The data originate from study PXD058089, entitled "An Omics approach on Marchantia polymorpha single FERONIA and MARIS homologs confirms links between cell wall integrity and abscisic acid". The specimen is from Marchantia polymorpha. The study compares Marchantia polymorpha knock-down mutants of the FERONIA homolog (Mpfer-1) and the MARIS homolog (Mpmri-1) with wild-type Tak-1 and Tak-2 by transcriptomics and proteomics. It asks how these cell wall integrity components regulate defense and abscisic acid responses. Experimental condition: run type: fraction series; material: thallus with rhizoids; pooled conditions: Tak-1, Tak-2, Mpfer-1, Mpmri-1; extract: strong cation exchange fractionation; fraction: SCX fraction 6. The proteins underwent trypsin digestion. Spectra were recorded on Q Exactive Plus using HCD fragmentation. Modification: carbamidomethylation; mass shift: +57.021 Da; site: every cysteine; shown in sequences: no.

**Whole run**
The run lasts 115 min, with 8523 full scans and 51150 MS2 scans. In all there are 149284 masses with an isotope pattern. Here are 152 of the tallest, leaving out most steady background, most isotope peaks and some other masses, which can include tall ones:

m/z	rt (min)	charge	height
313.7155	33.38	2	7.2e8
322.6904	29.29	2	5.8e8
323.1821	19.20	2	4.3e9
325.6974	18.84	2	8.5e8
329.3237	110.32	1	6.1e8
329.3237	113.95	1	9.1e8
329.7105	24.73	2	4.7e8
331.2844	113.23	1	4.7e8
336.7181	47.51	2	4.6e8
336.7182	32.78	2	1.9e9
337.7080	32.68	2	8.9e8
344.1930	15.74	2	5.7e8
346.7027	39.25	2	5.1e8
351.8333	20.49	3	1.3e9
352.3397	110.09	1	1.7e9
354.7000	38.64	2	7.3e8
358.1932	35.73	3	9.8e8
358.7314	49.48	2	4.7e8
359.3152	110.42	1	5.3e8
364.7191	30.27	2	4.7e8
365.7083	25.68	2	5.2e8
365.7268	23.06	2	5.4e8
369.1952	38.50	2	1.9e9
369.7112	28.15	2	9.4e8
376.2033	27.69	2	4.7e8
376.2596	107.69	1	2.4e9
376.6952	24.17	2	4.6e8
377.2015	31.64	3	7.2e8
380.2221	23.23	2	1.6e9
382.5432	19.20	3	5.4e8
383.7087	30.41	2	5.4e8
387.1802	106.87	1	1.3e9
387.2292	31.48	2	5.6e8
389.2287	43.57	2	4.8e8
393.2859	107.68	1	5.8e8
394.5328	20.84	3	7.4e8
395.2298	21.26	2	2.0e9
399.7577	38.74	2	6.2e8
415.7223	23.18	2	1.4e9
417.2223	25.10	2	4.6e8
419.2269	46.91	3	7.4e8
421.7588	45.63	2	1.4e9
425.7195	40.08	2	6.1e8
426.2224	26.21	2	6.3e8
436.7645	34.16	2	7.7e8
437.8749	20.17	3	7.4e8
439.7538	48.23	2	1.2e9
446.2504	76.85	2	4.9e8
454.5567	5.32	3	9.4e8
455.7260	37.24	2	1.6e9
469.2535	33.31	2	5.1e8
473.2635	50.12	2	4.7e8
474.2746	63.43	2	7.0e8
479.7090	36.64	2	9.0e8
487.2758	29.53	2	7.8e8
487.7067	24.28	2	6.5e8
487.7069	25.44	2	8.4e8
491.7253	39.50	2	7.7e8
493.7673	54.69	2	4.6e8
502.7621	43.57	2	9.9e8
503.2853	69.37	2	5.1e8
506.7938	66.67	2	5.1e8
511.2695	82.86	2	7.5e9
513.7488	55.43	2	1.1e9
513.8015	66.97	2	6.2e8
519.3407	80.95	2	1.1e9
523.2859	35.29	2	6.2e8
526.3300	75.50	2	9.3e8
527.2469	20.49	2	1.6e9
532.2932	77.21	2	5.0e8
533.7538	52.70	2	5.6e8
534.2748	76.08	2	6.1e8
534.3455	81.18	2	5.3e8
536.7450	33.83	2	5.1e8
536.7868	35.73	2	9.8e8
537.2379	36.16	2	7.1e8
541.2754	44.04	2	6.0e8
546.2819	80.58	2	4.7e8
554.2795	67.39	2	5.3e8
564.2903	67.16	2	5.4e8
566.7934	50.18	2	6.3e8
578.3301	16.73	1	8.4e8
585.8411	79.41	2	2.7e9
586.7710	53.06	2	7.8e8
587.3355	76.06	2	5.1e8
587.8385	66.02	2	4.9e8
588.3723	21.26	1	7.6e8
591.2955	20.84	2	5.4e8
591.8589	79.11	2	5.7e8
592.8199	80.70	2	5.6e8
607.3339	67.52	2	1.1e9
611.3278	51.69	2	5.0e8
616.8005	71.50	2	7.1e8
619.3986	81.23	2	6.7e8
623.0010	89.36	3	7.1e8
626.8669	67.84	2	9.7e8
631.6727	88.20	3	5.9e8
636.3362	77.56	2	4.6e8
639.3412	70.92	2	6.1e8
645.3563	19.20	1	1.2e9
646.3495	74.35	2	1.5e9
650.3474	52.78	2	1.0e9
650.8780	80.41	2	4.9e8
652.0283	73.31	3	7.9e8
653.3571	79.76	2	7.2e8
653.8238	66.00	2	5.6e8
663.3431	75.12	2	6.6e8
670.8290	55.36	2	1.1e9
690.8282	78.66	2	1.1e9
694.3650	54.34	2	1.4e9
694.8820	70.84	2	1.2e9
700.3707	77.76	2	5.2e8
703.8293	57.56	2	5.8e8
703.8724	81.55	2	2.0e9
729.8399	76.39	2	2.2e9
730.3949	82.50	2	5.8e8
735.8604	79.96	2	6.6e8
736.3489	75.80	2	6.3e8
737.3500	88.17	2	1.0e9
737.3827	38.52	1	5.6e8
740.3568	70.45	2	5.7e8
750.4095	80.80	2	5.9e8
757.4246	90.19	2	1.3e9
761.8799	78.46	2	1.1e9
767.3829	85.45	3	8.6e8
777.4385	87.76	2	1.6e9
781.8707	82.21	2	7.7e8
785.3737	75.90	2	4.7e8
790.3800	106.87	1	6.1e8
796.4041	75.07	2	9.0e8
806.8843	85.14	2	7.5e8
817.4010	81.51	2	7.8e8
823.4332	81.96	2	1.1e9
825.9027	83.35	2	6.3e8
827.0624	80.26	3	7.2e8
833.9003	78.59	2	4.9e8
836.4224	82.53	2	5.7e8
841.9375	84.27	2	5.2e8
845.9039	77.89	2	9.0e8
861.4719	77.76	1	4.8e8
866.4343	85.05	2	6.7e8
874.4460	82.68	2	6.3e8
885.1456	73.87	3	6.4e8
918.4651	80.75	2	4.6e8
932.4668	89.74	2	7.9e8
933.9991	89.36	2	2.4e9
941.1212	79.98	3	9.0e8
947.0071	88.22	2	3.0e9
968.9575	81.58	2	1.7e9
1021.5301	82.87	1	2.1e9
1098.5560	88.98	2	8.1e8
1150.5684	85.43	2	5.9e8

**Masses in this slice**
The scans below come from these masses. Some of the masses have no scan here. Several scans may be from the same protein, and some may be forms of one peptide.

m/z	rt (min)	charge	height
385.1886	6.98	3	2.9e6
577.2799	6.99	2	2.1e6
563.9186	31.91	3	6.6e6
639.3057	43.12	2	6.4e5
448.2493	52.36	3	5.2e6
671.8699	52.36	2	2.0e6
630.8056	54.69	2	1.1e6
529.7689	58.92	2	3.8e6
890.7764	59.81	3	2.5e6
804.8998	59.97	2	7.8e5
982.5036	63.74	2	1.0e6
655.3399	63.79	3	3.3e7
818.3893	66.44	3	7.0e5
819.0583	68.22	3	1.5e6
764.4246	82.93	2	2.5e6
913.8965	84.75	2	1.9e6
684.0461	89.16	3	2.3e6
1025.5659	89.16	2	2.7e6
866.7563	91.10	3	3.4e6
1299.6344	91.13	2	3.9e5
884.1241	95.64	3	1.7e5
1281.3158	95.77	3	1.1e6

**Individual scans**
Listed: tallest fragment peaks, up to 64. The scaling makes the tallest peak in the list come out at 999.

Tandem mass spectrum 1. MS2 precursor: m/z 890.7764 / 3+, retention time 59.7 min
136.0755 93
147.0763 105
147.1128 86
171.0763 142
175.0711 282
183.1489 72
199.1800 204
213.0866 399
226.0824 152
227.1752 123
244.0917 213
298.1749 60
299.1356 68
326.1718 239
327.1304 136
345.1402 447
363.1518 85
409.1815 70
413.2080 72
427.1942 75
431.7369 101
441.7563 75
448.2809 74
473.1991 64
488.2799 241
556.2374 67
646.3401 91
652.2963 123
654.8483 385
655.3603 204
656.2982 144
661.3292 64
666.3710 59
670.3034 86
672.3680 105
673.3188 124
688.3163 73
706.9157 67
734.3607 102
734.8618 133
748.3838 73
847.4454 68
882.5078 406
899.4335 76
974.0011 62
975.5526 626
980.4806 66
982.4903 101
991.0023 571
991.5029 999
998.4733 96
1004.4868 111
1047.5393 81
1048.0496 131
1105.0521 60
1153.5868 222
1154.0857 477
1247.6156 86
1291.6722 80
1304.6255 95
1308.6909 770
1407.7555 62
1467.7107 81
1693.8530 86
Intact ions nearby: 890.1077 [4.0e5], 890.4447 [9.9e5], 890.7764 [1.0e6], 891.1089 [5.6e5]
Best match: SSSTPDIPSSNSTVPNSQPISHSTLK as its M+2 isotope
Chance of being right: 90%
Peak identities: a2 at 147.0763, y1 at 147.1128, b2 at 175.0711, internal PD at 213.0866, b3-H2O at 244.0917, internal IPS at 298.1749, internal PNS at 299.1356, internal PDI at 326.1718, b4-H2O at 345.1402, b4 at 363.1518, internal PNSQ at 427.1942, y8++ at 441.7563, y4 at 448.2809, internal PSSNS at 473.1991, y12-NH3++ at 646.3401, y12++ at 654.8483, b7-H2O at 670.3034, y6 at 672.3680, b7 at 688.3163, y8 at 882.5078, y19-NH3++ at 982.4903, y19++ at 991.0023, y19++ iso1 at 991.5029, y20++ at 1047.5393, y20++ iso1 at 1048.0496, y21++ at 1105.0521, y22++ at 1153.5868, y22++ iso1 at 1154.0857, y24++ at 1247.6156, y12-NH3 at 1291.6722, y12 at 1308.6909, y13 at 1407.7555

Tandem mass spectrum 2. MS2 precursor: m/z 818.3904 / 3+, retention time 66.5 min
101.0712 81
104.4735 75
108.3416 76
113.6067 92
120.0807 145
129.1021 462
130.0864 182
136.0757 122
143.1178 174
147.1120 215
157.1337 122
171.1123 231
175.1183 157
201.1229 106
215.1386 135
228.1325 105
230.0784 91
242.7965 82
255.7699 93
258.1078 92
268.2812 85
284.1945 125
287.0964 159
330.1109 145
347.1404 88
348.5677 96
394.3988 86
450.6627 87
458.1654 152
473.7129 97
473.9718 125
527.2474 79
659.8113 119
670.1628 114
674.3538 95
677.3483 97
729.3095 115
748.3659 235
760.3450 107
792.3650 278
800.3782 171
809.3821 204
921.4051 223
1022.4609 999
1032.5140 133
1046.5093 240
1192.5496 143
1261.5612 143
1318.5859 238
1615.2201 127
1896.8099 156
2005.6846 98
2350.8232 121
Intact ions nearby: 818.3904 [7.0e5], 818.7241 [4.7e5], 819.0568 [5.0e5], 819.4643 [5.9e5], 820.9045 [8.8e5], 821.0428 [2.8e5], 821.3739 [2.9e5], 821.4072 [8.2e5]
Best match: KVMEM[Oxidation]LGGGLNDGITEDNTESVK
Chance of being right: 45%
Alternatives: KVM[Oxidation]EMLGGGLNDGITEDNTESVK - 45%
Peak identities, assuming the first: y1-H2O at 129.1021, y1-NH3 at 130.0864, y1 at 147.1120, internal LGG at 228.1325, internal NDG at 287.0964, b13++ at 659.8113, y6 at 677.3483, b6 at 748.3659, y7 at 792.3650, y8 at 921.4051, y9 at 1022.4609, b10 at 1032.5140, y11 at 1192.5496, b12 at 1261.5612, b13 at 1318.5859

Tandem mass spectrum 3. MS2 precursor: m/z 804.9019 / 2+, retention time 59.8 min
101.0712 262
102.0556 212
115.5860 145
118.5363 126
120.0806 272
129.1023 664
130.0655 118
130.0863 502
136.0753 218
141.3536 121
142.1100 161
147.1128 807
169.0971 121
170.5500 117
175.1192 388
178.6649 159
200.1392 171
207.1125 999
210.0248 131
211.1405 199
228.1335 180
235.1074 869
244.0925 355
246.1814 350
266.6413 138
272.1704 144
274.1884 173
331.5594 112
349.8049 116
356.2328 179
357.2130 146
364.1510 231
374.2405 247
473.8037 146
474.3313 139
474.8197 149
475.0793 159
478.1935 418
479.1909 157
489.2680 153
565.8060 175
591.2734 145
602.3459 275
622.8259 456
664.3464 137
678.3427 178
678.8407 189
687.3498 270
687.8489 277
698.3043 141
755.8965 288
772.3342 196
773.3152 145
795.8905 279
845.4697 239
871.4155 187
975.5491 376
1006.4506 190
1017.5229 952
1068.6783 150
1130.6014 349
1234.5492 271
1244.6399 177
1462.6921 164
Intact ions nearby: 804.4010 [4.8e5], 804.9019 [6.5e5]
Best match: SFENLGDKDLDQVK as its M+1 isotope
Chance of being right: 99%
Peak identities: immonium Q at 101.0712, immonium E at 102.0556, immonium F at 120.0806, y1-H2O at 129.1023, y1-NH3 at 130.0863, y1 at 147.1128, internal NL-CO at 200.1392, a2 at 207.1125, internal NL at 228.1335, b2 at 235.1074, internal EN at 244.0925, y2 at 246.1814, y3-NH3 at 357.2130, b3 at 364.1510, y3 at 374.2405, b4 at 478.1935, y4 at 489.2680, y10++ at 565.8060, b5 at 591.2734, y5 at 602.3459, y11++ at 622.8259, y12-H2O++ at 678.3427, y12-NH3++ at 678.8407, y12++ at 687.3498, y12++ iso1 at 687.8489, precursor-NH3++ at 795.8905, y7 at 845.4697, b9 at 1006.4506, y9 at 1017.5229, y10 at 1130.6014, b11 at 1234.5492, y11 at 1244.6399

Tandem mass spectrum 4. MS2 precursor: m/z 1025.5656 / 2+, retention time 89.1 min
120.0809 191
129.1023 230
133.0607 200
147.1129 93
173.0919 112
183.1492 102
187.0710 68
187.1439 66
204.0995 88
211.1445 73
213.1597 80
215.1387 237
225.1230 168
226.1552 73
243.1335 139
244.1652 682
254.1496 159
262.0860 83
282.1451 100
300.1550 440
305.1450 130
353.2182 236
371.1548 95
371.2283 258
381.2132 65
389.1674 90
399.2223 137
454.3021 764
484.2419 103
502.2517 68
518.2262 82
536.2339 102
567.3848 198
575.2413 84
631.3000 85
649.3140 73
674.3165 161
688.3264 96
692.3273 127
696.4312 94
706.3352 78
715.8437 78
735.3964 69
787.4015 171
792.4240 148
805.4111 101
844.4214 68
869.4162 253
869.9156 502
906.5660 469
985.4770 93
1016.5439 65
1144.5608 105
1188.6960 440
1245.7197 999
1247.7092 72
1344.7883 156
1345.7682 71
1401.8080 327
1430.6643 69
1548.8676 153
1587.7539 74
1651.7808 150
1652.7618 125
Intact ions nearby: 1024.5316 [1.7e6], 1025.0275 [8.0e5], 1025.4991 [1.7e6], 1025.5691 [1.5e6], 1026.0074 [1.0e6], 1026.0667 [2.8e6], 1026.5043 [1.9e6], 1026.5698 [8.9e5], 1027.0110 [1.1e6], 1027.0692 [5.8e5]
Best match: ITGTEFGVGPGQPIEIPLPK
Chance of being right: 99%
Peak identities: immonium F at 120.0809, y1-H2O at 129.1023, y1 at 147.1129, internal PI-CO at 183.1492, a2 at 187.1439, internal PI at 211.1445, b2 at 215.1387, internal IE-H2O at 225.1230, y2-H2O at 226.1552, internal IE at 243.1335, y2 at 244.1652, b3-H2O at 254.1496, internal TGTE at 389.1674, y4 at 454.3021, b5-H2O at 484.2419, b5 at 502.2517, y5 at 567.3848, b6 at 649.3140, b7-H2O at 688.3264, y6 at 696.4312, b7 at 706.3352, b8-H2O at 787.4015, b8 at 805.4111, b9-H2O at 844.4214, y8 at 906.5660, b12 at 1144.5608, y11 at 1188.6960, y12 at 1245.7197, y13 at 1344.7883, y14 at 1401.8080, y15 at 1548.8676

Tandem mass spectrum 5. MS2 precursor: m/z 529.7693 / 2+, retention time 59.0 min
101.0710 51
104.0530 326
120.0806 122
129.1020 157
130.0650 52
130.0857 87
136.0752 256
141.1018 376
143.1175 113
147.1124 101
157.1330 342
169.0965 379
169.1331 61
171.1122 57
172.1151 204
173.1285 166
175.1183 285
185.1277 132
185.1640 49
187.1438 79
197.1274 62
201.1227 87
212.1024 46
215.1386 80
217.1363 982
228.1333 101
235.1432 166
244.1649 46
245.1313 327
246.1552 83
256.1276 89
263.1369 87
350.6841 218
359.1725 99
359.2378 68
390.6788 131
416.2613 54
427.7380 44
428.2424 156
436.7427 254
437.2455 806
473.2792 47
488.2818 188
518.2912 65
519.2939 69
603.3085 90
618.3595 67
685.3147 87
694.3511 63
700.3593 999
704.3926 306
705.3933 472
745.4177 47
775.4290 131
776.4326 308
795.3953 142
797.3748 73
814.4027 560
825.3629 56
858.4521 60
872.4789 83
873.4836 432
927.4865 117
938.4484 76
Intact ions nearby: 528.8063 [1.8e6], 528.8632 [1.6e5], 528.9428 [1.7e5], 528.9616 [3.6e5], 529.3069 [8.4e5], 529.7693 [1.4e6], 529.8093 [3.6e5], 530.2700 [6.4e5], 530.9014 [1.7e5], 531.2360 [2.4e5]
Best match: MLNPDELAR
Chance of being right: 99%
Peak identities: immonium M at 104.0530, y1 at 175.1183, a2 at 217.1363, b2 at 245.1313, y2 at 246.1552, y6++ at 350.6841, b3 at 359.1725, y3 at 359.2378, y4 at 488.2818, y5 at 603.3085, y6 at 700.3593, y7-NH3 at 797.3748, y7 at 814.4027, y8 at 927.4865

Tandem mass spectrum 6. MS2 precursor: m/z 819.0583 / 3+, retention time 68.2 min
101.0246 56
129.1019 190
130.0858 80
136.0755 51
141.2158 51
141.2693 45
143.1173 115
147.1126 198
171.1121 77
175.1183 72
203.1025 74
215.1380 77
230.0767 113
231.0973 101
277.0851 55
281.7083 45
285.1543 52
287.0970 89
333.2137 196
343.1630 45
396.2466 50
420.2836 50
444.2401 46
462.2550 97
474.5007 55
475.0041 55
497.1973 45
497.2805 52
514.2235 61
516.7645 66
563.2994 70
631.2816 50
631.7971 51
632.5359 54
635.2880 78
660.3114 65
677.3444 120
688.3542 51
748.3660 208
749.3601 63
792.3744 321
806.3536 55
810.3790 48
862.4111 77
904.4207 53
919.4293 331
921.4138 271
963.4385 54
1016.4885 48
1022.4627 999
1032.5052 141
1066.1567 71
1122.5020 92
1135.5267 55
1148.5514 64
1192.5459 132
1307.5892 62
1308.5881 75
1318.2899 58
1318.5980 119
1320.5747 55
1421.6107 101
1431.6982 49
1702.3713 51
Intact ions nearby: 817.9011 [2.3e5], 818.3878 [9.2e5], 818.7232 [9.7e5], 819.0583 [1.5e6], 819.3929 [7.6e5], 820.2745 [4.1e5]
Best match: KVM[Oxidation]EMLGGGLNDGITEDNTESVK as its M+2 isotope
Chance of being right: 55%
Alternatives: KVMEM[Oxidation]LGGGLNDGITEDNTESVK as its M+2 isotope - 45%
Peak identities, assuming the first: y1-H2O at 129.1019, y1-NH3 at 130.0858, internal LG-CO at 143.1173, y1 at 147.1126, internal LG at 171.1121, internal TE-CO at 203.1025, internal IT at 215.1380, internal ND at 230.0767, internal TE at 231.0973, internal M[Oxidation]E at 277.0851, internal GLN at 285.1543, internal NDG at 287.0970, y3 at 333.2137, y4-H2O at 444.2401, y4 at 462.2550, b10++ at 516.7645, y5 at 563.2994, b5 at 635.2880, y6-NH3 at 660.3114, y6 at 677.3444, b6 at 748.3660, y7 at 792.3744, b8 at 862.4111, b9 at 919.4293, y8 at 921.4138, y9 at 1022.4627, b10 at 1032.5052, y10 at 1135.5267, y11 at 1192.5459, y12 at 1307.5892, y12 iso1 at 1308.5881, b13 at 1318.5980, y13 at 1421.6107, b14 at 1431.6982

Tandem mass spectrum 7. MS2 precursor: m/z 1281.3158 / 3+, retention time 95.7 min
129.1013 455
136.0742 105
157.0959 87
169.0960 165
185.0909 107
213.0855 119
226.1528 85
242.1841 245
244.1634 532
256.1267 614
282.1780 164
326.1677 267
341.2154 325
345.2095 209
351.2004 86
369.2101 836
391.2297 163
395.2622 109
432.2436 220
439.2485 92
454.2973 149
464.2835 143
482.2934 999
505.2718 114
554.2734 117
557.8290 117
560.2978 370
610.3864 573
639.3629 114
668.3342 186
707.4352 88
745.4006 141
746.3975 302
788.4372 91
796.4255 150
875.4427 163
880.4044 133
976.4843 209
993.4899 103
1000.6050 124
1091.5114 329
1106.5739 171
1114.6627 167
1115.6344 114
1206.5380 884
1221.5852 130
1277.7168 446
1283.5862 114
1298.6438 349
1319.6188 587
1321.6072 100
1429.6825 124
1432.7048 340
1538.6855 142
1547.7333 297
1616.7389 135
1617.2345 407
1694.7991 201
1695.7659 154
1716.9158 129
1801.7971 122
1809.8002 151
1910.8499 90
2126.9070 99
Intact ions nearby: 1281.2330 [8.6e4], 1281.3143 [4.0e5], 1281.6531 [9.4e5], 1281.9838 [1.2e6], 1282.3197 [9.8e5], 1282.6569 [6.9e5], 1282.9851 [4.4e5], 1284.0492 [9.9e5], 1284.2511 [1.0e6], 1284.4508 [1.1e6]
Best match: SPAILKPPPVNYPDLIDTTDFDLLDDTESVQSTPK
Chance of being right: 99%
Peak identities: y1-H2O at 129.1013, immonium Y at 136.0742, a2 at 157.0959, internal PA at 169.0960, b2 at 185.0909, internal PD at 213.0855, y2-H2O at 226.1528, internal LK at 242.1841, y2 at 244.1634, b3 at 256.1267, internal PAI at 282.1780, internal PDL at 326.1677, a4 at 341.2154, y3 at 345.2095, b4-H2O at 351.2004, b4 at 369.2101, internal PPPV at 391.2297, internal PAIL at 395.2622, y4 at 432.2436, internal PDLI at 439.2485, a5 at 454.2973, b5-H2O at 464.2835, b5 at 482.2934, internal PPPVN at 505.2718, internal PDLID at 554.2734, b11++ at 557.8290, y5 at 560.2978, b6 at 610.3864, b12++ at 639.3629, internal PPPVNY at 668.3342, b7 at 707.4352, b14++ at 745.4006, y7 at 746.3975, y8 at 875.4427, y9 at 976.4843, b10 at 1000.6050, y10 at 1091.5114, b11 at 1114.6627, y11 at 1206.5380, b12 at 1277.7168, y12 at 1319.6188, y13 at 1432.7048, y14 at 1547.7333, y15 at 1694.7991, y17 at 1910.8499

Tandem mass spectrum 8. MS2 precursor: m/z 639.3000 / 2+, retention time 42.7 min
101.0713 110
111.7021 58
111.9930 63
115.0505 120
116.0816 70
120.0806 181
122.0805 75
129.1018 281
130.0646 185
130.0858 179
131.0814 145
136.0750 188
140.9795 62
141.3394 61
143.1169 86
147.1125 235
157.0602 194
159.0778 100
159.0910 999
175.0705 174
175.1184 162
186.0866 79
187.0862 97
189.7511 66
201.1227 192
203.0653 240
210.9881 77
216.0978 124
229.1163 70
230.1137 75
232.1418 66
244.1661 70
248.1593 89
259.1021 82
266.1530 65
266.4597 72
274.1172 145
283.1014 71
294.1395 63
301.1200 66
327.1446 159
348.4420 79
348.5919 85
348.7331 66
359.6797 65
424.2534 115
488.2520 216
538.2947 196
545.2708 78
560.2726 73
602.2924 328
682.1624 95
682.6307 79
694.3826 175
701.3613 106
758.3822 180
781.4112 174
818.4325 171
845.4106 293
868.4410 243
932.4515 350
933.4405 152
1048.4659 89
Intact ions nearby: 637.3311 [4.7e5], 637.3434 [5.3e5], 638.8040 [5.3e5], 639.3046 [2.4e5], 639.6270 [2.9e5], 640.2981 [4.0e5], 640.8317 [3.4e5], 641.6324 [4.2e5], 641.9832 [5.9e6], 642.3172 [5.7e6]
Best match: ASWSSGVGGPPM[Oxidation]K as its M+1 isotope
Chance of being right: 80%
Peak identities: y1-H2O at 129.1018, y1-NH3 at 130.0858, a2 at 131.0814, y1 at 147.1125, b2 at 159.0778, immonium W at 159.0910, b3-H2O at 327.1446, y4-CH4SO at 424.2534, y4 at 488.2520, y6-CH4SO at 538.2947, y5 at 545.2708, y6 at 602.2924, y8-CH4SO at 694.3826, y7 at 701.3613, y8 at 758.3822, y9-CH4SO at 781.4112, y9 at 845.4106, y10 at 932.4515

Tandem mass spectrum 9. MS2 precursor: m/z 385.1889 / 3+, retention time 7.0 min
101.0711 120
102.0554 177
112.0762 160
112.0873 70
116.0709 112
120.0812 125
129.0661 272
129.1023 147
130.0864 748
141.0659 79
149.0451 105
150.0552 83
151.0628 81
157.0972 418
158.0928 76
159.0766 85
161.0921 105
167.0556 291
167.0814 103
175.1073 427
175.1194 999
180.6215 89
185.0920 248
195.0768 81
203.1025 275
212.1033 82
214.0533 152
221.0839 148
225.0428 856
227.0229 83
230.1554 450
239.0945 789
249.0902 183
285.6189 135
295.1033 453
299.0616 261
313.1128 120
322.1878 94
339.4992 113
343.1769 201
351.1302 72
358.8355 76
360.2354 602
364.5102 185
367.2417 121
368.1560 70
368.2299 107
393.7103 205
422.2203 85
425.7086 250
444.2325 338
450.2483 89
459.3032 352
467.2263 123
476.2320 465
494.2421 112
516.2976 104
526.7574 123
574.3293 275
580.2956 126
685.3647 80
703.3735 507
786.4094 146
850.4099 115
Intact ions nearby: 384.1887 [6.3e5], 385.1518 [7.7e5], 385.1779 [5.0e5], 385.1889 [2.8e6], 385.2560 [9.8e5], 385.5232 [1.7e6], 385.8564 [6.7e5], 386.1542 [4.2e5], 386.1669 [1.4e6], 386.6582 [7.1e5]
Best match: TTTM[Oxidation]EDVGKR
Chance of being right: 99%
Peak identities: immonium E at 102.0554, immonium R-NH3 at 112.0873, y1-NH3 at 158.0928, a2 at 175.1073, y1 at 175.1194, y3++ at 180.6215, b2-H2O at 185.0920, b2 at 203.1025, y4++ at 230.1554, y3 at 360.2354, y7-CH4SO++ at 393.7103, y7++ at 425.7086, y8-CH4SO++ at 444.2325, y4 at 459.3032, y8-H2O++ at 467.2263, y8++ at 476.2320, y9++ at 526.7574, y5 at 574.3293, y6-H2O at 685.3647, y6 at 703.3735, y7-CH4SO at 786.4094, y7 at 850.4099

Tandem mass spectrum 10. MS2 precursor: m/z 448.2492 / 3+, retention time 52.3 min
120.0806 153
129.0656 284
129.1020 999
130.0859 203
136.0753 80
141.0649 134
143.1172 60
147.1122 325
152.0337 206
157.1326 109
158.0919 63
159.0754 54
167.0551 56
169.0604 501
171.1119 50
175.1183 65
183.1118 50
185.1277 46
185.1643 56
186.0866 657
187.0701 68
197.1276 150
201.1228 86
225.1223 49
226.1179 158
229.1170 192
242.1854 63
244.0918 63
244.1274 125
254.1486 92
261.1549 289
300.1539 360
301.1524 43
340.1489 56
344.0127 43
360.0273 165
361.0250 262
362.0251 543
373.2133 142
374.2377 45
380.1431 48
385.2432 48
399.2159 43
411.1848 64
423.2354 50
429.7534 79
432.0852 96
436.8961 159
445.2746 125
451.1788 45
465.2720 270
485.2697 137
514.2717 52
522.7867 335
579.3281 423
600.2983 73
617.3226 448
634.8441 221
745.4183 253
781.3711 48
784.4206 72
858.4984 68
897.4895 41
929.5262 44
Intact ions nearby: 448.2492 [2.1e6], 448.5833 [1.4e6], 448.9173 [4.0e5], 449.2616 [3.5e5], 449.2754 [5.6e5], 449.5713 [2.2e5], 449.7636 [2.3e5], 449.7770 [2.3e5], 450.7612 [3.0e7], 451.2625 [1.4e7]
Best match: GQLDALKGDALNK
Chance of being right: 99%
Peak identities: y1-H2O at 129.1020, y1-NH3 at 130.0859, y1 at 147.1122, internal AL-CO at 157.1326, a2 at 158.0919, internal DA-CO at 159.0754, b2-NH3 at 169.0604, internal AL at 185.1277, b2 at 186.0866, internal DA at 187.0701, internal LD-CO at 201.1228, internal LD at 229.1170, internal LK at 242.1854, internal GDA at 244.0918, y2-NH3 at 244.1274, y2 at 261.1549, internal LDA at 300.1539, y7++ at 373.2133, y3 at 374.2377, y8++ at 429.7534, y4 at 445.2746, y9++ at 465.2720, y10-NH3++ at 514.2717, y10++ at 522.7867, y11++ at 579.3281, y6-NH3 at 600.2983, y6 at 617.3226, y12-NH3++ at 634.8441, y7 at 745.4183, y8 at 858.4984

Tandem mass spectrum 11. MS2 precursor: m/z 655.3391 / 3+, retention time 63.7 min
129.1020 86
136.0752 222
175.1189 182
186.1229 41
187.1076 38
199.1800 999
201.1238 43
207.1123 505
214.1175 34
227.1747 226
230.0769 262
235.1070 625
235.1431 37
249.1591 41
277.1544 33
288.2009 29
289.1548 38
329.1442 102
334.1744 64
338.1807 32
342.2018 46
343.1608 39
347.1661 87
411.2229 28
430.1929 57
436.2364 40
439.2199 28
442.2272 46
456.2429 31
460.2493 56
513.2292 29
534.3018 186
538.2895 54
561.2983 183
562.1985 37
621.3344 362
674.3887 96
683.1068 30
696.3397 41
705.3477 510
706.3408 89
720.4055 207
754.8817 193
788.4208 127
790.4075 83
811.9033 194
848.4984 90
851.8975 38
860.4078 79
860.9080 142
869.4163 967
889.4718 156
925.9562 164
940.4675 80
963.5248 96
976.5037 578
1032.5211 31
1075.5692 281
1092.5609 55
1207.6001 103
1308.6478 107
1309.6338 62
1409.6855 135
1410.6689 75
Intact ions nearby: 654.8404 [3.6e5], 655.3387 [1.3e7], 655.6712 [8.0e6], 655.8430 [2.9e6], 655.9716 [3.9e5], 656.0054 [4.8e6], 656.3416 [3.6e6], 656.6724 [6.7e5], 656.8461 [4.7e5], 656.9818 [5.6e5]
Best match: LIDNVTTDEDKVSPVYR
Chance of being right: 99%
Peak identities: immonium Y at 136.0752, y1 at 175.1189, internal NV-CO at 186.1229, internal VS at 187.1076, a2 at 199.1800, internal VT at 201.1238, internal NV at 214.1175, b2 at 227.1747, internal DN at 230.0769, internal DNV at 329.1442, y2 at 338.1807, b3 at 342.2018, internal IDN at 343.1608, internal DNVT at 430.1929, b4-NH3 at 439.2199, internal IDNV at 442.2272, b4 at 456.2429, y4 at 534.3018, b5-NH3 at 538.2895, y5 at 621.3344, y12-H2O++ at 696.3397, y12++ at 705.3477, y6 at 720.4055, y13++ at 754.8817, y14++ at 811.9033, y7 at 848.4984, y15-H2O++ at 860.4078, y15-NH3++ at 860.9080, y15++ at 869.4163, y16++ at 925.9562, y8 at 963.5248, y9 at 1092.5609, y10 at 1207.6001, y11 at 1308.6478, y12 at 1409.6855
Probably mixed in: AYVSTNLTLGDR, charge 2, m/z 655.35; its peaks: b2 at 235.1070, b3 at 334.1744, y3 at 347.1661, y4 at 460.2493, y5 at 561.2983, y7 at 788.4208, y8 at 889.4718, y9 at 976.5037, y10 at 1075.5692

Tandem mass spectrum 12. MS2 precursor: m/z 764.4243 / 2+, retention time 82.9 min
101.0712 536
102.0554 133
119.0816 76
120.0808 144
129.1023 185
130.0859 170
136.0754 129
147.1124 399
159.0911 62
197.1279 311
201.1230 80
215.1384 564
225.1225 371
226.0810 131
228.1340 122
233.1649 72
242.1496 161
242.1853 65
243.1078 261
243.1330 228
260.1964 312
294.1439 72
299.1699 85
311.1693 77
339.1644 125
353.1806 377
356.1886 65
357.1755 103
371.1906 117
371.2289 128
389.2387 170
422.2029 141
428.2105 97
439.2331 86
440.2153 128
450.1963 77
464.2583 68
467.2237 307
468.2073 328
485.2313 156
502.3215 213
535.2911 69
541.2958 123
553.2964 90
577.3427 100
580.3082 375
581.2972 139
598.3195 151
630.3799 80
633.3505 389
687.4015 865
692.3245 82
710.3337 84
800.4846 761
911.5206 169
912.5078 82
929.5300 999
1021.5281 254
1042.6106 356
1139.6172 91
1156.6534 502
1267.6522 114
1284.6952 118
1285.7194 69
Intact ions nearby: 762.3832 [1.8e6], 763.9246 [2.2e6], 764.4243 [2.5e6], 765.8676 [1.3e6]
Best match: ELQNLELGQLEIK as its M+1 isotope
Chance of being right: 99%
Peak identities: immonium Q at 101.0712, a1 at 102.0554, y1-H2O at 129.1023, y1-NH3 at 130.0859, y1 at 147.1124, a2 at 215.1384, b2-H2O at 225.1225, internal NL at 228.1340, internal LQ at 242.1496, y2-H2O at 242.1853, internal QN at 243.1078, b2 at 243.1330, y2 at 260.1964, internal LGQ at 299.1699, internal NLE-H2O at 339.1644, b3-H2O at 353.1806, internal LQN at 356.1886, internal NLE at 357.1755, b3 at 371.1906, y3-H2O at 371.2289, y3 at 389.2387, internal ELGQ at 428.2105, b4-H2O at 467.2237, b4-NH3 at 468.2073, b4 at 485.2313, y4 at 502.3215, b5-H2O at 580.3082, b5 at 598.3195, y5 at 630.3799, y6 at 687.4015, b6-NH3 at 710.3337, y7 at 800.4846, y8-H2O at 911.5206, y8-NH3 at 912.5078, y8 at 929.5300, y9 at 1042.6106, y10-NH3 at 1139.6172, y10 at 1156.6534, b11 at 1267.6522

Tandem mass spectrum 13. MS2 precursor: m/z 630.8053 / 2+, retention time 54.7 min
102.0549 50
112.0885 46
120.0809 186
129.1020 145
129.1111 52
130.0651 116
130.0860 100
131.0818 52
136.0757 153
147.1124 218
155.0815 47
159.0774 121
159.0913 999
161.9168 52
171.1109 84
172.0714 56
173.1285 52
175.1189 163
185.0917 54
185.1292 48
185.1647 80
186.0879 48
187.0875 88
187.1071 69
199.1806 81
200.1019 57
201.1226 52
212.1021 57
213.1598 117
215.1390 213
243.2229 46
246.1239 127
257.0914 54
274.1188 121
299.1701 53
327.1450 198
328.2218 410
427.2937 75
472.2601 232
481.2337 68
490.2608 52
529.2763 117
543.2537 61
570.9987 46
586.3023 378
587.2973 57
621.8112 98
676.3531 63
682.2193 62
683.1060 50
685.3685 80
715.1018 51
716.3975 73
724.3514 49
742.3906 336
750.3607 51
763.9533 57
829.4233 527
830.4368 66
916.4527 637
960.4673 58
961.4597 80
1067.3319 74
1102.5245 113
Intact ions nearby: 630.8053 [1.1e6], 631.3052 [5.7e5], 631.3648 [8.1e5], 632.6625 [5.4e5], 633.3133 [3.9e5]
Best match: ASWSSGVGGPPMK
Chance of being right: 99%
Peak identities: y1-H2O at 129.1020, y1-NH3 at 130.0860, a2 at 131.0818, y1 at 147.1124, internal GP at 155.0815, b2 at 159.0774, immonium W at 159.0913, internal GGP at 212.1021, internal SW-CO at 246.1239, internal SW at 274.1188, b3-H2O at 327.1450, y4 at 472.2601, y5 at 529.2763, y11-NH3++ at 543.2537, y6 at 586.3023, y7 at 685.3685, y8 at 742.3906, y9 at 829.4233, y10 at 916.4527, y11 at 1102.5245

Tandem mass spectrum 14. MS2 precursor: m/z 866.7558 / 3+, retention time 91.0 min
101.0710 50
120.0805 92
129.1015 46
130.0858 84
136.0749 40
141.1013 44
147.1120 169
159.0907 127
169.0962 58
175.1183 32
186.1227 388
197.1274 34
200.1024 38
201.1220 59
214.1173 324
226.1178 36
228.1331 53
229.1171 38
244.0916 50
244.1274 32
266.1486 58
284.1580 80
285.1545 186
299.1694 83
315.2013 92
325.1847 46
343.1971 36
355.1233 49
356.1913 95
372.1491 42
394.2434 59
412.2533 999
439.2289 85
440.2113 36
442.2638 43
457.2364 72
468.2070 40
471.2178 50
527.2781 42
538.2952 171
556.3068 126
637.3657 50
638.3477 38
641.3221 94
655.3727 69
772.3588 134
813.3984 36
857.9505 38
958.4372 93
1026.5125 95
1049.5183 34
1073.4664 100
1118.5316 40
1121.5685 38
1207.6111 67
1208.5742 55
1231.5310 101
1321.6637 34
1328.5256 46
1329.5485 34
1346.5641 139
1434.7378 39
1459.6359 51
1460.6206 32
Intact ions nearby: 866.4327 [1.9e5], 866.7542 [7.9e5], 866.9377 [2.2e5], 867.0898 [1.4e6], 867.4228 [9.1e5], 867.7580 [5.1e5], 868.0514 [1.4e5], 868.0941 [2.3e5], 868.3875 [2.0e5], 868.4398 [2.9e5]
Best match: NVAATVVQQDLLDGTDWMNDPPAK
Chance of being right: 99%
Peak identities: immonium Q at 101.0710, y1-H2O at 129.1015, y1-NH3 at 130.0858, internal PA-CO at 141.1013, y1 at 147.1120, immonium W at 159.0907, internal PA at 169.0962, a2 at 186.1227, y2-NH3 at 201.1220, b2 at 214.1173, internal AAT-H2O at 226.1178, internal VQ at 228.1331, internal DL at 229.1171, internal QD at 244.0916, internal AAT at 244.1274, internal PPA at 266.1486, b3 at 285.1545, y3 at 315.2013, internal VAAT at 343.1971, b4 at 356.1913, internal QQD at 372.1491, y4-H2O at 394.2434, y4 at 412.2533, b5-H2O at 439.2289, b5-NH3 at 440.2113, b5 at 457.2364, internal VQQD at 471.2178, y5 at 527.2781, b6-H2O at 538.2952, b6 at 556.3068, b7-H2O at 637.3657, b7-NH3 at 638.3477, y6 at 641.3221, b7 at 655.3727, y7 at 772.3588, y8 at 958.4372, b10 at 1026.5125, y9 at 1073.4664, y11 at 1231.5310, y12-NH3 at 1329.5485, y12 at 1346.5641, y13 at 1459.6359

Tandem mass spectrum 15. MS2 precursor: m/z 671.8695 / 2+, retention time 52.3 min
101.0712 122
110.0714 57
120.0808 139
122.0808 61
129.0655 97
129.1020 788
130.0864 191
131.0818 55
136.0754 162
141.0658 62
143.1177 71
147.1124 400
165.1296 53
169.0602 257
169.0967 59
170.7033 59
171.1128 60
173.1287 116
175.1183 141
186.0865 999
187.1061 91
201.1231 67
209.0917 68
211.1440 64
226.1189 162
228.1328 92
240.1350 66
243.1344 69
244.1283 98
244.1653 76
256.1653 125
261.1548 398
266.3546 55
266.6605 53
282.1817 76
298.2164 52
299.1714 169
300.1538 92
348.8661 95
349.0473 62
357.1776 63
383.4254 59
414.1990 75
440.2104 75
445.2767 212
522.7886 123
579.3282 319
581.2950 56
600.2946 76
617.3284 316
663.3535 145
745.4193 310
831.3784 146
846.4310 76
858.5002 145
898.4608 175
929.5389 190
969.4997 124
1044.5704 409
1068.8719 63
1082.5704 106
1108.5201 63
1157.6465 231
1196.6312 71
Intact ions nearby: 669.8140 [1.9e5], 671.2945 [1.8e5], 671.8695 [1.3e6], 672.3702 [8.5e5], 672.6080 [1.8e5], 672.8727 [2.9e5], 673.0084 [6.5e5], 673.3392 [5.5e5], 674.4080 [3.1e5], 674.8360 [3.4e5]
The same neutral mass as scan 10, at another charge and at about the same time. The peaks in common include that scan's y1, y2, y4, y6, y7, y8, y10++ and y11++.
Best match: GQLDALKGDALNK
Chance of being right: 99%
Peak identities: immonium Q at 101.0712, y1-H2O at 129.1020, y1-NH3 at 130.0864, y1 at 147.1124, b2-NH3 at 169.0602, b2 at 186.0865, internal LN at 228.1328, y2-NH3 at 244.1283, y2 at 261.1548, b3 at 299.1714, internal LDA at 300.1538, internal QLD at 357.1776, b4 at 414.1990, y4 at 445.2767, y10++ at 522.7886, y11++ at 579.3282, b6-NH3 at 581.2950, y6-NH3 at 600.2946, y6 at 617.3284, precursor-NH3++ at 663.3535, y7 at 745.4193, y8 at 858.5002, b9 at 898.4608, y9 at 929.5389, b10 at 969.4997, y10 at 1044.5704, b11 at 1082.5704, y11 at 1157.6465, b12 at 1196.6312

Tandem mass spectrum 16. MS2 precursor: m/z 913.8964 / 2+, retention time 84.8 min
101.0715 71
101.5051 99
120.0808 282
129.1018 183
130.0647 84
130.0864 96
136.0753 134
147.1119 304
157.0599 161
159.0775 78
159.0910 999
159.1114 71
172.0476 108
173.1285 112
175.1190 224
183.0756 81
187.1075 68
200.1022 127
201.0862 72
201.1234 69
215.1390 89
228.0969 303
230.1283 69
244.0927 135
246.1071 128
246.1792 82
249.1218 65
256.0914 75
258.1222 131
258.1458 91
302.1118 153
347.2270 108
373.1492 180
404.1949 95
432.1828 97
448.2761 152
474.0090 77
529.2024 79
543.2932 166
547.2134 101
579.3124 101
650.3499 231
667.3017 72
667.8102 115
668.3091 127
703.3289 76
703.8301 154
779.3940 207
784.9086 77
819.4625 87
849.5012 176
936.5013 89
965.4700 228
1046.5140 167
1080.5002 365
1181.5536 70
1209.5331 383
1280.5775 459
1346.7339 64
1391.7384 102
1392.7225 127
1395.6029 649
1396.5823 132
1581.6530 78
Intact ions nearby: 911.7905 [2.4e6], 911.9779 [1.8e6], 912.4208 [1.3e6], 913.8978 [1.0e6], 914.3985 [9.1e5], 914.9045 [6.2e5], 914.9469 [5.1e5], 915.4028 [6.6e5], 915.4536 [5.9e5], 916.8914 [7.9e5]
Best match: SSAWDAEDWEAMTTVK
Chance of being right: 99%
Peak identities: y1-H2O at 129.1018, y1-NH3 at 130.0864, y1 at 147.1119, b2-H2O at 157.0599, immonium W at 159.0910, internal TV-CO at 173.1285, internal AE-H2O at 183.0756, internal AE at 201.0862, internal TV at 201.1234, b3-H2O at 228.0969, internal AW-CO at 230.1283, b3 at 246.1071, y2 at 246.1792, internal AW at 258.1222, internal WD at 302.1118, y3 at 347.2270, internal AWD at 373.1492, b4 at 432.1828, y4 at 448.2761, b5-H2O at 529.2024, b5 at 547.2134, y5 at 579.3124, y6 at 650.3499, y7 at 779.3940, y8 at 965.4700, y9 at 1080.5002, y10 at 1209.5331, y11 at 1280.5775, y12 at 1395.6029

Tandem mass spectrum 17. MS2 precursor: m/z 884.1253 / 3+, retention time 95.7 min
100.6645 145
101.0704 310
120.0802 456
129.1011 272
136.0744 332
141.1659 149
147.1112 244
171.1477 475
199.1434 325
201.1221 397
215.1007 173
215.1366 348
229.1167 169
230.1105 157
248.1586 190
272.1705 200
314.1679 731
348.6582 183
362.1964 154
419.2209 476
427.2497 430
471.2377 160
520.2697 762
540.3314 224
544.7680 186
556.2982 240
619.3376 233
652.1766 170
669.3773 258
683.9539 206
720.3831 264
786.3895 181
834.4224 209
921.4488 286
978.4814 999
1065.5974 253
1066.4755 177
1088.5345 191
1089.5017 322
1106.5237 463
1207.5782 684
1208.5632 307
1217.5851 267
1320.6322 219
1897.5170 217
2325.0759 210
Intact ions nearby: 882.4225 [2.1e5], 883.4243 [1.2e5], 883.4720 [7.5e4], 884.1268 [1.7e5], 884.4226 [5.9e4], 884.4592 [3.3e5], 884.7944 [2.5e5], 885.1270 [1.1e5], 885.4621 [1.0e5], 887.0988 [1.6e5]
Best match: VVDILESFQEGLLTQGSNTVTGNTK
Chance of being right: 99%
Peak identities: immonium Q at 101.0704, immonium F at 120.0802, y1-H2O at 129.1011, y1 at 147.1112, a2 at 171.1477, b2 at 199.1434, internal TV at 201.1221, internal VD at 215.1007, internal LT at 215.1366, internal DI at 229.1167, internal TQ at 230.1105, y2 at 248.1586, b3 at 314.1679, y3 at 362.1964, y4 at 419.2209, b4 at 427.2497, internal DILE at 471.2377, y5 at 520.2697, b5 at 540.3314, y11-H2O++ at 544.7680, y6 at 619.3376, b6 at 669.3773, y7 at 720.3831, y8 at 834.4224, y9 at 921.4488, y10 at 978.4814, y11-H2O at 1088.5345, y11-NH3 at 1089.5017, y11 at 1106.5237, y12 at 1207.5782, b11 at 1217.5851

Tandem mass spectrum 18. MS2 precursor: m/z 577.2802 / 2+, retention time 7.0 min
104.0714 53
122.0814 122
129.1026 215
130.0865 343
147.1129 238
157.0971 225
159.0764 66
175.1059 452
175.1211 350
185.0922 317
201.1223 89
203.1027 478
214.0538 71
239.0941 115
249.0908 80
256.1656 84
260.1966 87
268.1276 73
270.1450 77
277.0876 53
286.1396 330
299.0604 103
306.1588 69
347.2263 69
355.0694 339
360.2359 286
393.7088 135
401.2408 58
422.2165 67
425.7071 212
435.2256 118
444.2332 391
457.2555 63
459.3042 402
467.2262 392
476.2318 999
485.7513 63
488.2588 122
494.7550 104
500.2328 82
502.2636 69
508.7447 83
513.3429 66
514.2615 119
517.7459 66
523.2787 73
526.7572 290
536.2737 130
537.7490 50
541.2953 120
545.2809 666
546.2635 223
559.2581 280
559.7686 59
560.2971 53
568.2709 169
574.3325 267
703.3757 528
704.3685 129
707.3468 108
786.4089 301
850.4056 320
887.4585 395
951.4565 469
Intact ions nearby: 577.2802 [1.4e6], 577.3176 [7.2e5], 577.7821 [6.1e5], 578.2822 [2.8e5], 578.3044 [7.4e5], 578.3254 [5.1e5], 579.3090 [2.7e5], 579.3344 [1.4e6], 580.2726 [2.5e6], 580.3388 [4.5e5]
The same neutral mass as scan 9, at another charge and at about the same time. Shared peaks include scan 9's y3, y4, y5, y6, y7, y7++, y8++ and y9++.
Best match: TTTM[Oxidation]EDVGKR
Chance of being right: 99%
Peak identities: internal VG-CO at 129.1026, internal VG at 157.0971, a2 at 175.1059, y1 at 175.1211, b2-H2O at 185.0922, b2 at 203.1027, internal TM[Oxidation] at 249.0908, internal M[Oxidation]E at 277.0876, b3-H2O at 286.1396, y3 at 360.2359, y7-CH4SO++ at 393.7088, y7++ at 425.7071, y8-CH4SO++ at 444.2332, y4 at 459.3042, y8-H2O++ at 467.2262, y8++ at 476.2318, y9-CH4SO++ at 494.7550, y9-H2O++ at 517.7459, y9++ at 526.7572, precursor-CH4SO++ at 545.2809, precursor-H2O++ at 568.2709, y5 at 574.3325, y6 at 703.3757, y7-CH4SO at 786.4089, y7 at 850.4056, y8-CH4SO at 887.4585, y8 at 951.4565

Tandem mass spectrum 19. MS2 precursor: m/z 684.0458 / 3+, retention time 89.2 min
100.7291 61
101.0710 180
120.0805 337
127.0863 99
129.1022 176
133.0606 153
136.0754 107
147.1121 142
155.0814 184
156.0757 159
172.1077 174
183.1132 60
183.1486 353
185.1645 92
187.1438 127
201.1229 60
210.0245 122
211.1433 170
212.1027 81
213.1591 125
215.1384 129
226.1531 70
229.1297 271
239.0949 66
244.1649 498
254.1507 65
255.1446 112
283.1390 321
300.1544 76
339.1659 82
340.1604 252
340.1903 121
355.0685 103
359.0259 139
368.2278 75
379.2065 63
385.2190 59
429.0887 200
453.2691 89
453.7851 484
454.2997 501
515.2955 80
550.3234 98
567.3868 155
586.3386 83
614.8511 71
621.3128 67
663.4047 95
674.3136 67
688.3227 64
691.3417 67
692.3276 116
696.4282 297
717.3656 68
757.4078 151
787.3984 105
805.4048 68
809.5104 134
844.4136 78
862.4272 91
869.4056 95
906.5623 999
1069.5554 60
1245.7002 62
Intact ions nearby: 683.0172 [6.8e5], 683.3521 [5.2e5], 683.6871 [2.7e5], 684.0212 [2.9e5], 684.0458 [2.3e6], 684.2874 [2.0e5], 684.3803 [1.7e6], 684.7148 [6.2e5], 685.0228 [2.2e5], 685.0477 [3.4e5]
Same neutral mass as scan 4, at another charge and at about the same time. The peaks in common include scan 4's b2, b8, y1, y2, y4, y5, y6 and y8.
Best match: ITGTEFGVGPGQPIEIPLPK
Chance of being right: 99%
Peak identities: immonium Q at 101.0710, immonium F at 120.0805, internal GP-CO at 127.0863, y1-H2O at 129.1022, y1 at 147.1121, internal GP at 155.0814, internal PI-CO at 183.1486, a2 at 187.1438, internal PI at 211.1433, internal GPG at 212.1027, b2 at 215.1384, y2-H2O at 226.1531, y2 at 244.1649, b3-H2O at 254.1507, internal PGQ at 283.1390, internal GPGQ at 340.1604, internal PIEI at 453.2691, y8++ at 453.7851, y4 at 454.2997, internal PIEIP at 550.3234, y5 at 567.3868, y11-NH3++ at 586.3386, y12-NH3++ at 614.8511, internal PIEIPL at 663.4047, b7-H2O at 688.3227, y6 at 696.4282, b8-H2O at 787.3984, b8 at 805.4048, y7 at 809.5104, b9-H2O at 844.4136, b9 at 862.4272, y8 at 906.5623

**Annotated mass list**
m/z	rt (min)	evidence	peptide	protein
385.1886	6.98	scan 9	TTTM[Oxidation]EDVGKR	VHS domain-containing protein (A0A176WLE0)
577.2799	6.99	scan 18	TTTM[Oxidation]EDVGKR	VHS domain-containing protein (A0A176WLE0)
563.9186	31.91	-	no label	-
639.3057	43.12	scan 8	ASWSSGVGGPPM[Oxidation]K as its M+1 isotope (uncertain)	Protein kinase domain-containing protein (A0A176VE64), if the peptide is right
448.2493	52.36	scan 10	GQLDALKGDALNK	VHS domain-containing protein (A0A176WLE0)
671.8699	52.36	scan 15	GQLDALKGDALNK	VHS domain-containing protein (A0A176WLE0)
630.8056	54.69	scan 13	ASWSSGVGGPPMK	Protein kinase domain-containing protein (A0A176VE64)
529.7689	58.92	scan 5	MLNPDELAR	Protein kinase domain-containing protein (A0A176VE64)
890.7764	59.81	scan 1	SSSTPDIPSSNSTVPNSQPISHSTLK as its M+2 isotope	Protein kinase domain-containing protein (A0A176VE64)
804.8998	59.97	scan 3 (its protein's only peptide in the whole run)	SFENLGDKDLDQVK as its M+1 isotope	Uncharacterized protein (A0A176WBB2) (rests on one peptide)
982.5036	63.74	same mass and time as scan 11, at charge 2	LIDNVTTDEDKVSPVYR	VHS domain-containing protein (A0A176WLE0)
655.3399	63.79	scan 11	LIDNVTTDEDKVSPVYR	VHS domain-containing protein (A0A176WLE0)
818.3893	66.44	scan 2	KVMEM[Oxidation]LGGGLNDGITEDNTESVK (site uncertain)	VHS domain-containing protein (A0A176WLE0)
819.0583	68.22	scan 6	KVM[Oxidation]EMLGGGLNDGITEDNTESVK as its M+2 isotope (site uncertain)	VHS domain-containing protein (A0A176WLE0)
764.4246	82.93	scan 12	ELQNLELGQLEIK as its M+1 isotope	Protein kinase domain-containing protein (A0A176VE64)
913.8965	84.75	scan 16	SSAWDAEDWEAMTTVK	Protein kinase domain-containing protein (A0A176VE64)
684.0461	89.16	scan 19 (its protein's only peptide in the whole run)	ITGTEFGVGPGQPIEIPLPK	COBRA C-terminal domain-containing protein (A0AAF6AR95) (rests on one peptide)
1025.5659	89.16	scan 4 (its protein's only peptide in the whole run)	ITGTEFGVGPGQPIEIPLPK	COBRA C-terminal domain-containing protein (A0AAF6AR95) (rests on one peptide)
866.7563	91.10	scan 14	NVAATVVQQDLLDGTDWMNDPPAK	VHS domain-containing protein (A0A176WLE0)
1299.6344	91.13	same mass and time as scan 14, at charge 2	NVAATVVQQDLLDGTDWMNDPPAK	VHS domain-containing protein (A0A176WLE0)
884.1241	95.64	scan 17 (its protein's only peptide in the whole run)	VVDILESFQEGLLTQGSNTVTGNTK	1-alkyl-2-acetylglycerophosphocholine esterase (A0A176WKR8) (rests on one peptide)
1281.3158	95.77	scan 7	SPAILKPPPVNYPDLIDTTDFDLLDDTESVQSTPK	VHS domain-containing protein (A0A176WLE0)

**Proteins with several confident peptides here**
- Scans 1, 5, 12, 13 and 16: 5 peptides of Protein kinase domain-containing protein (AXG93_2899s1150, A0A176VE64). These scans cover residues 160-172, 323-331, 660-675, 677-702 and 807-819 of its 909 residues. Scan 8 may belong here too.
- Scans 2, 6, 7, 9, 10, 11, 14, 15 and 18: 6 peptides of VHS domain-containing protein (AXG93_3005s1230, A0A176WLE0). These scans cover residues 16-32, 104-116, 136-145, 374-431 and 441-464 of its 727 residues.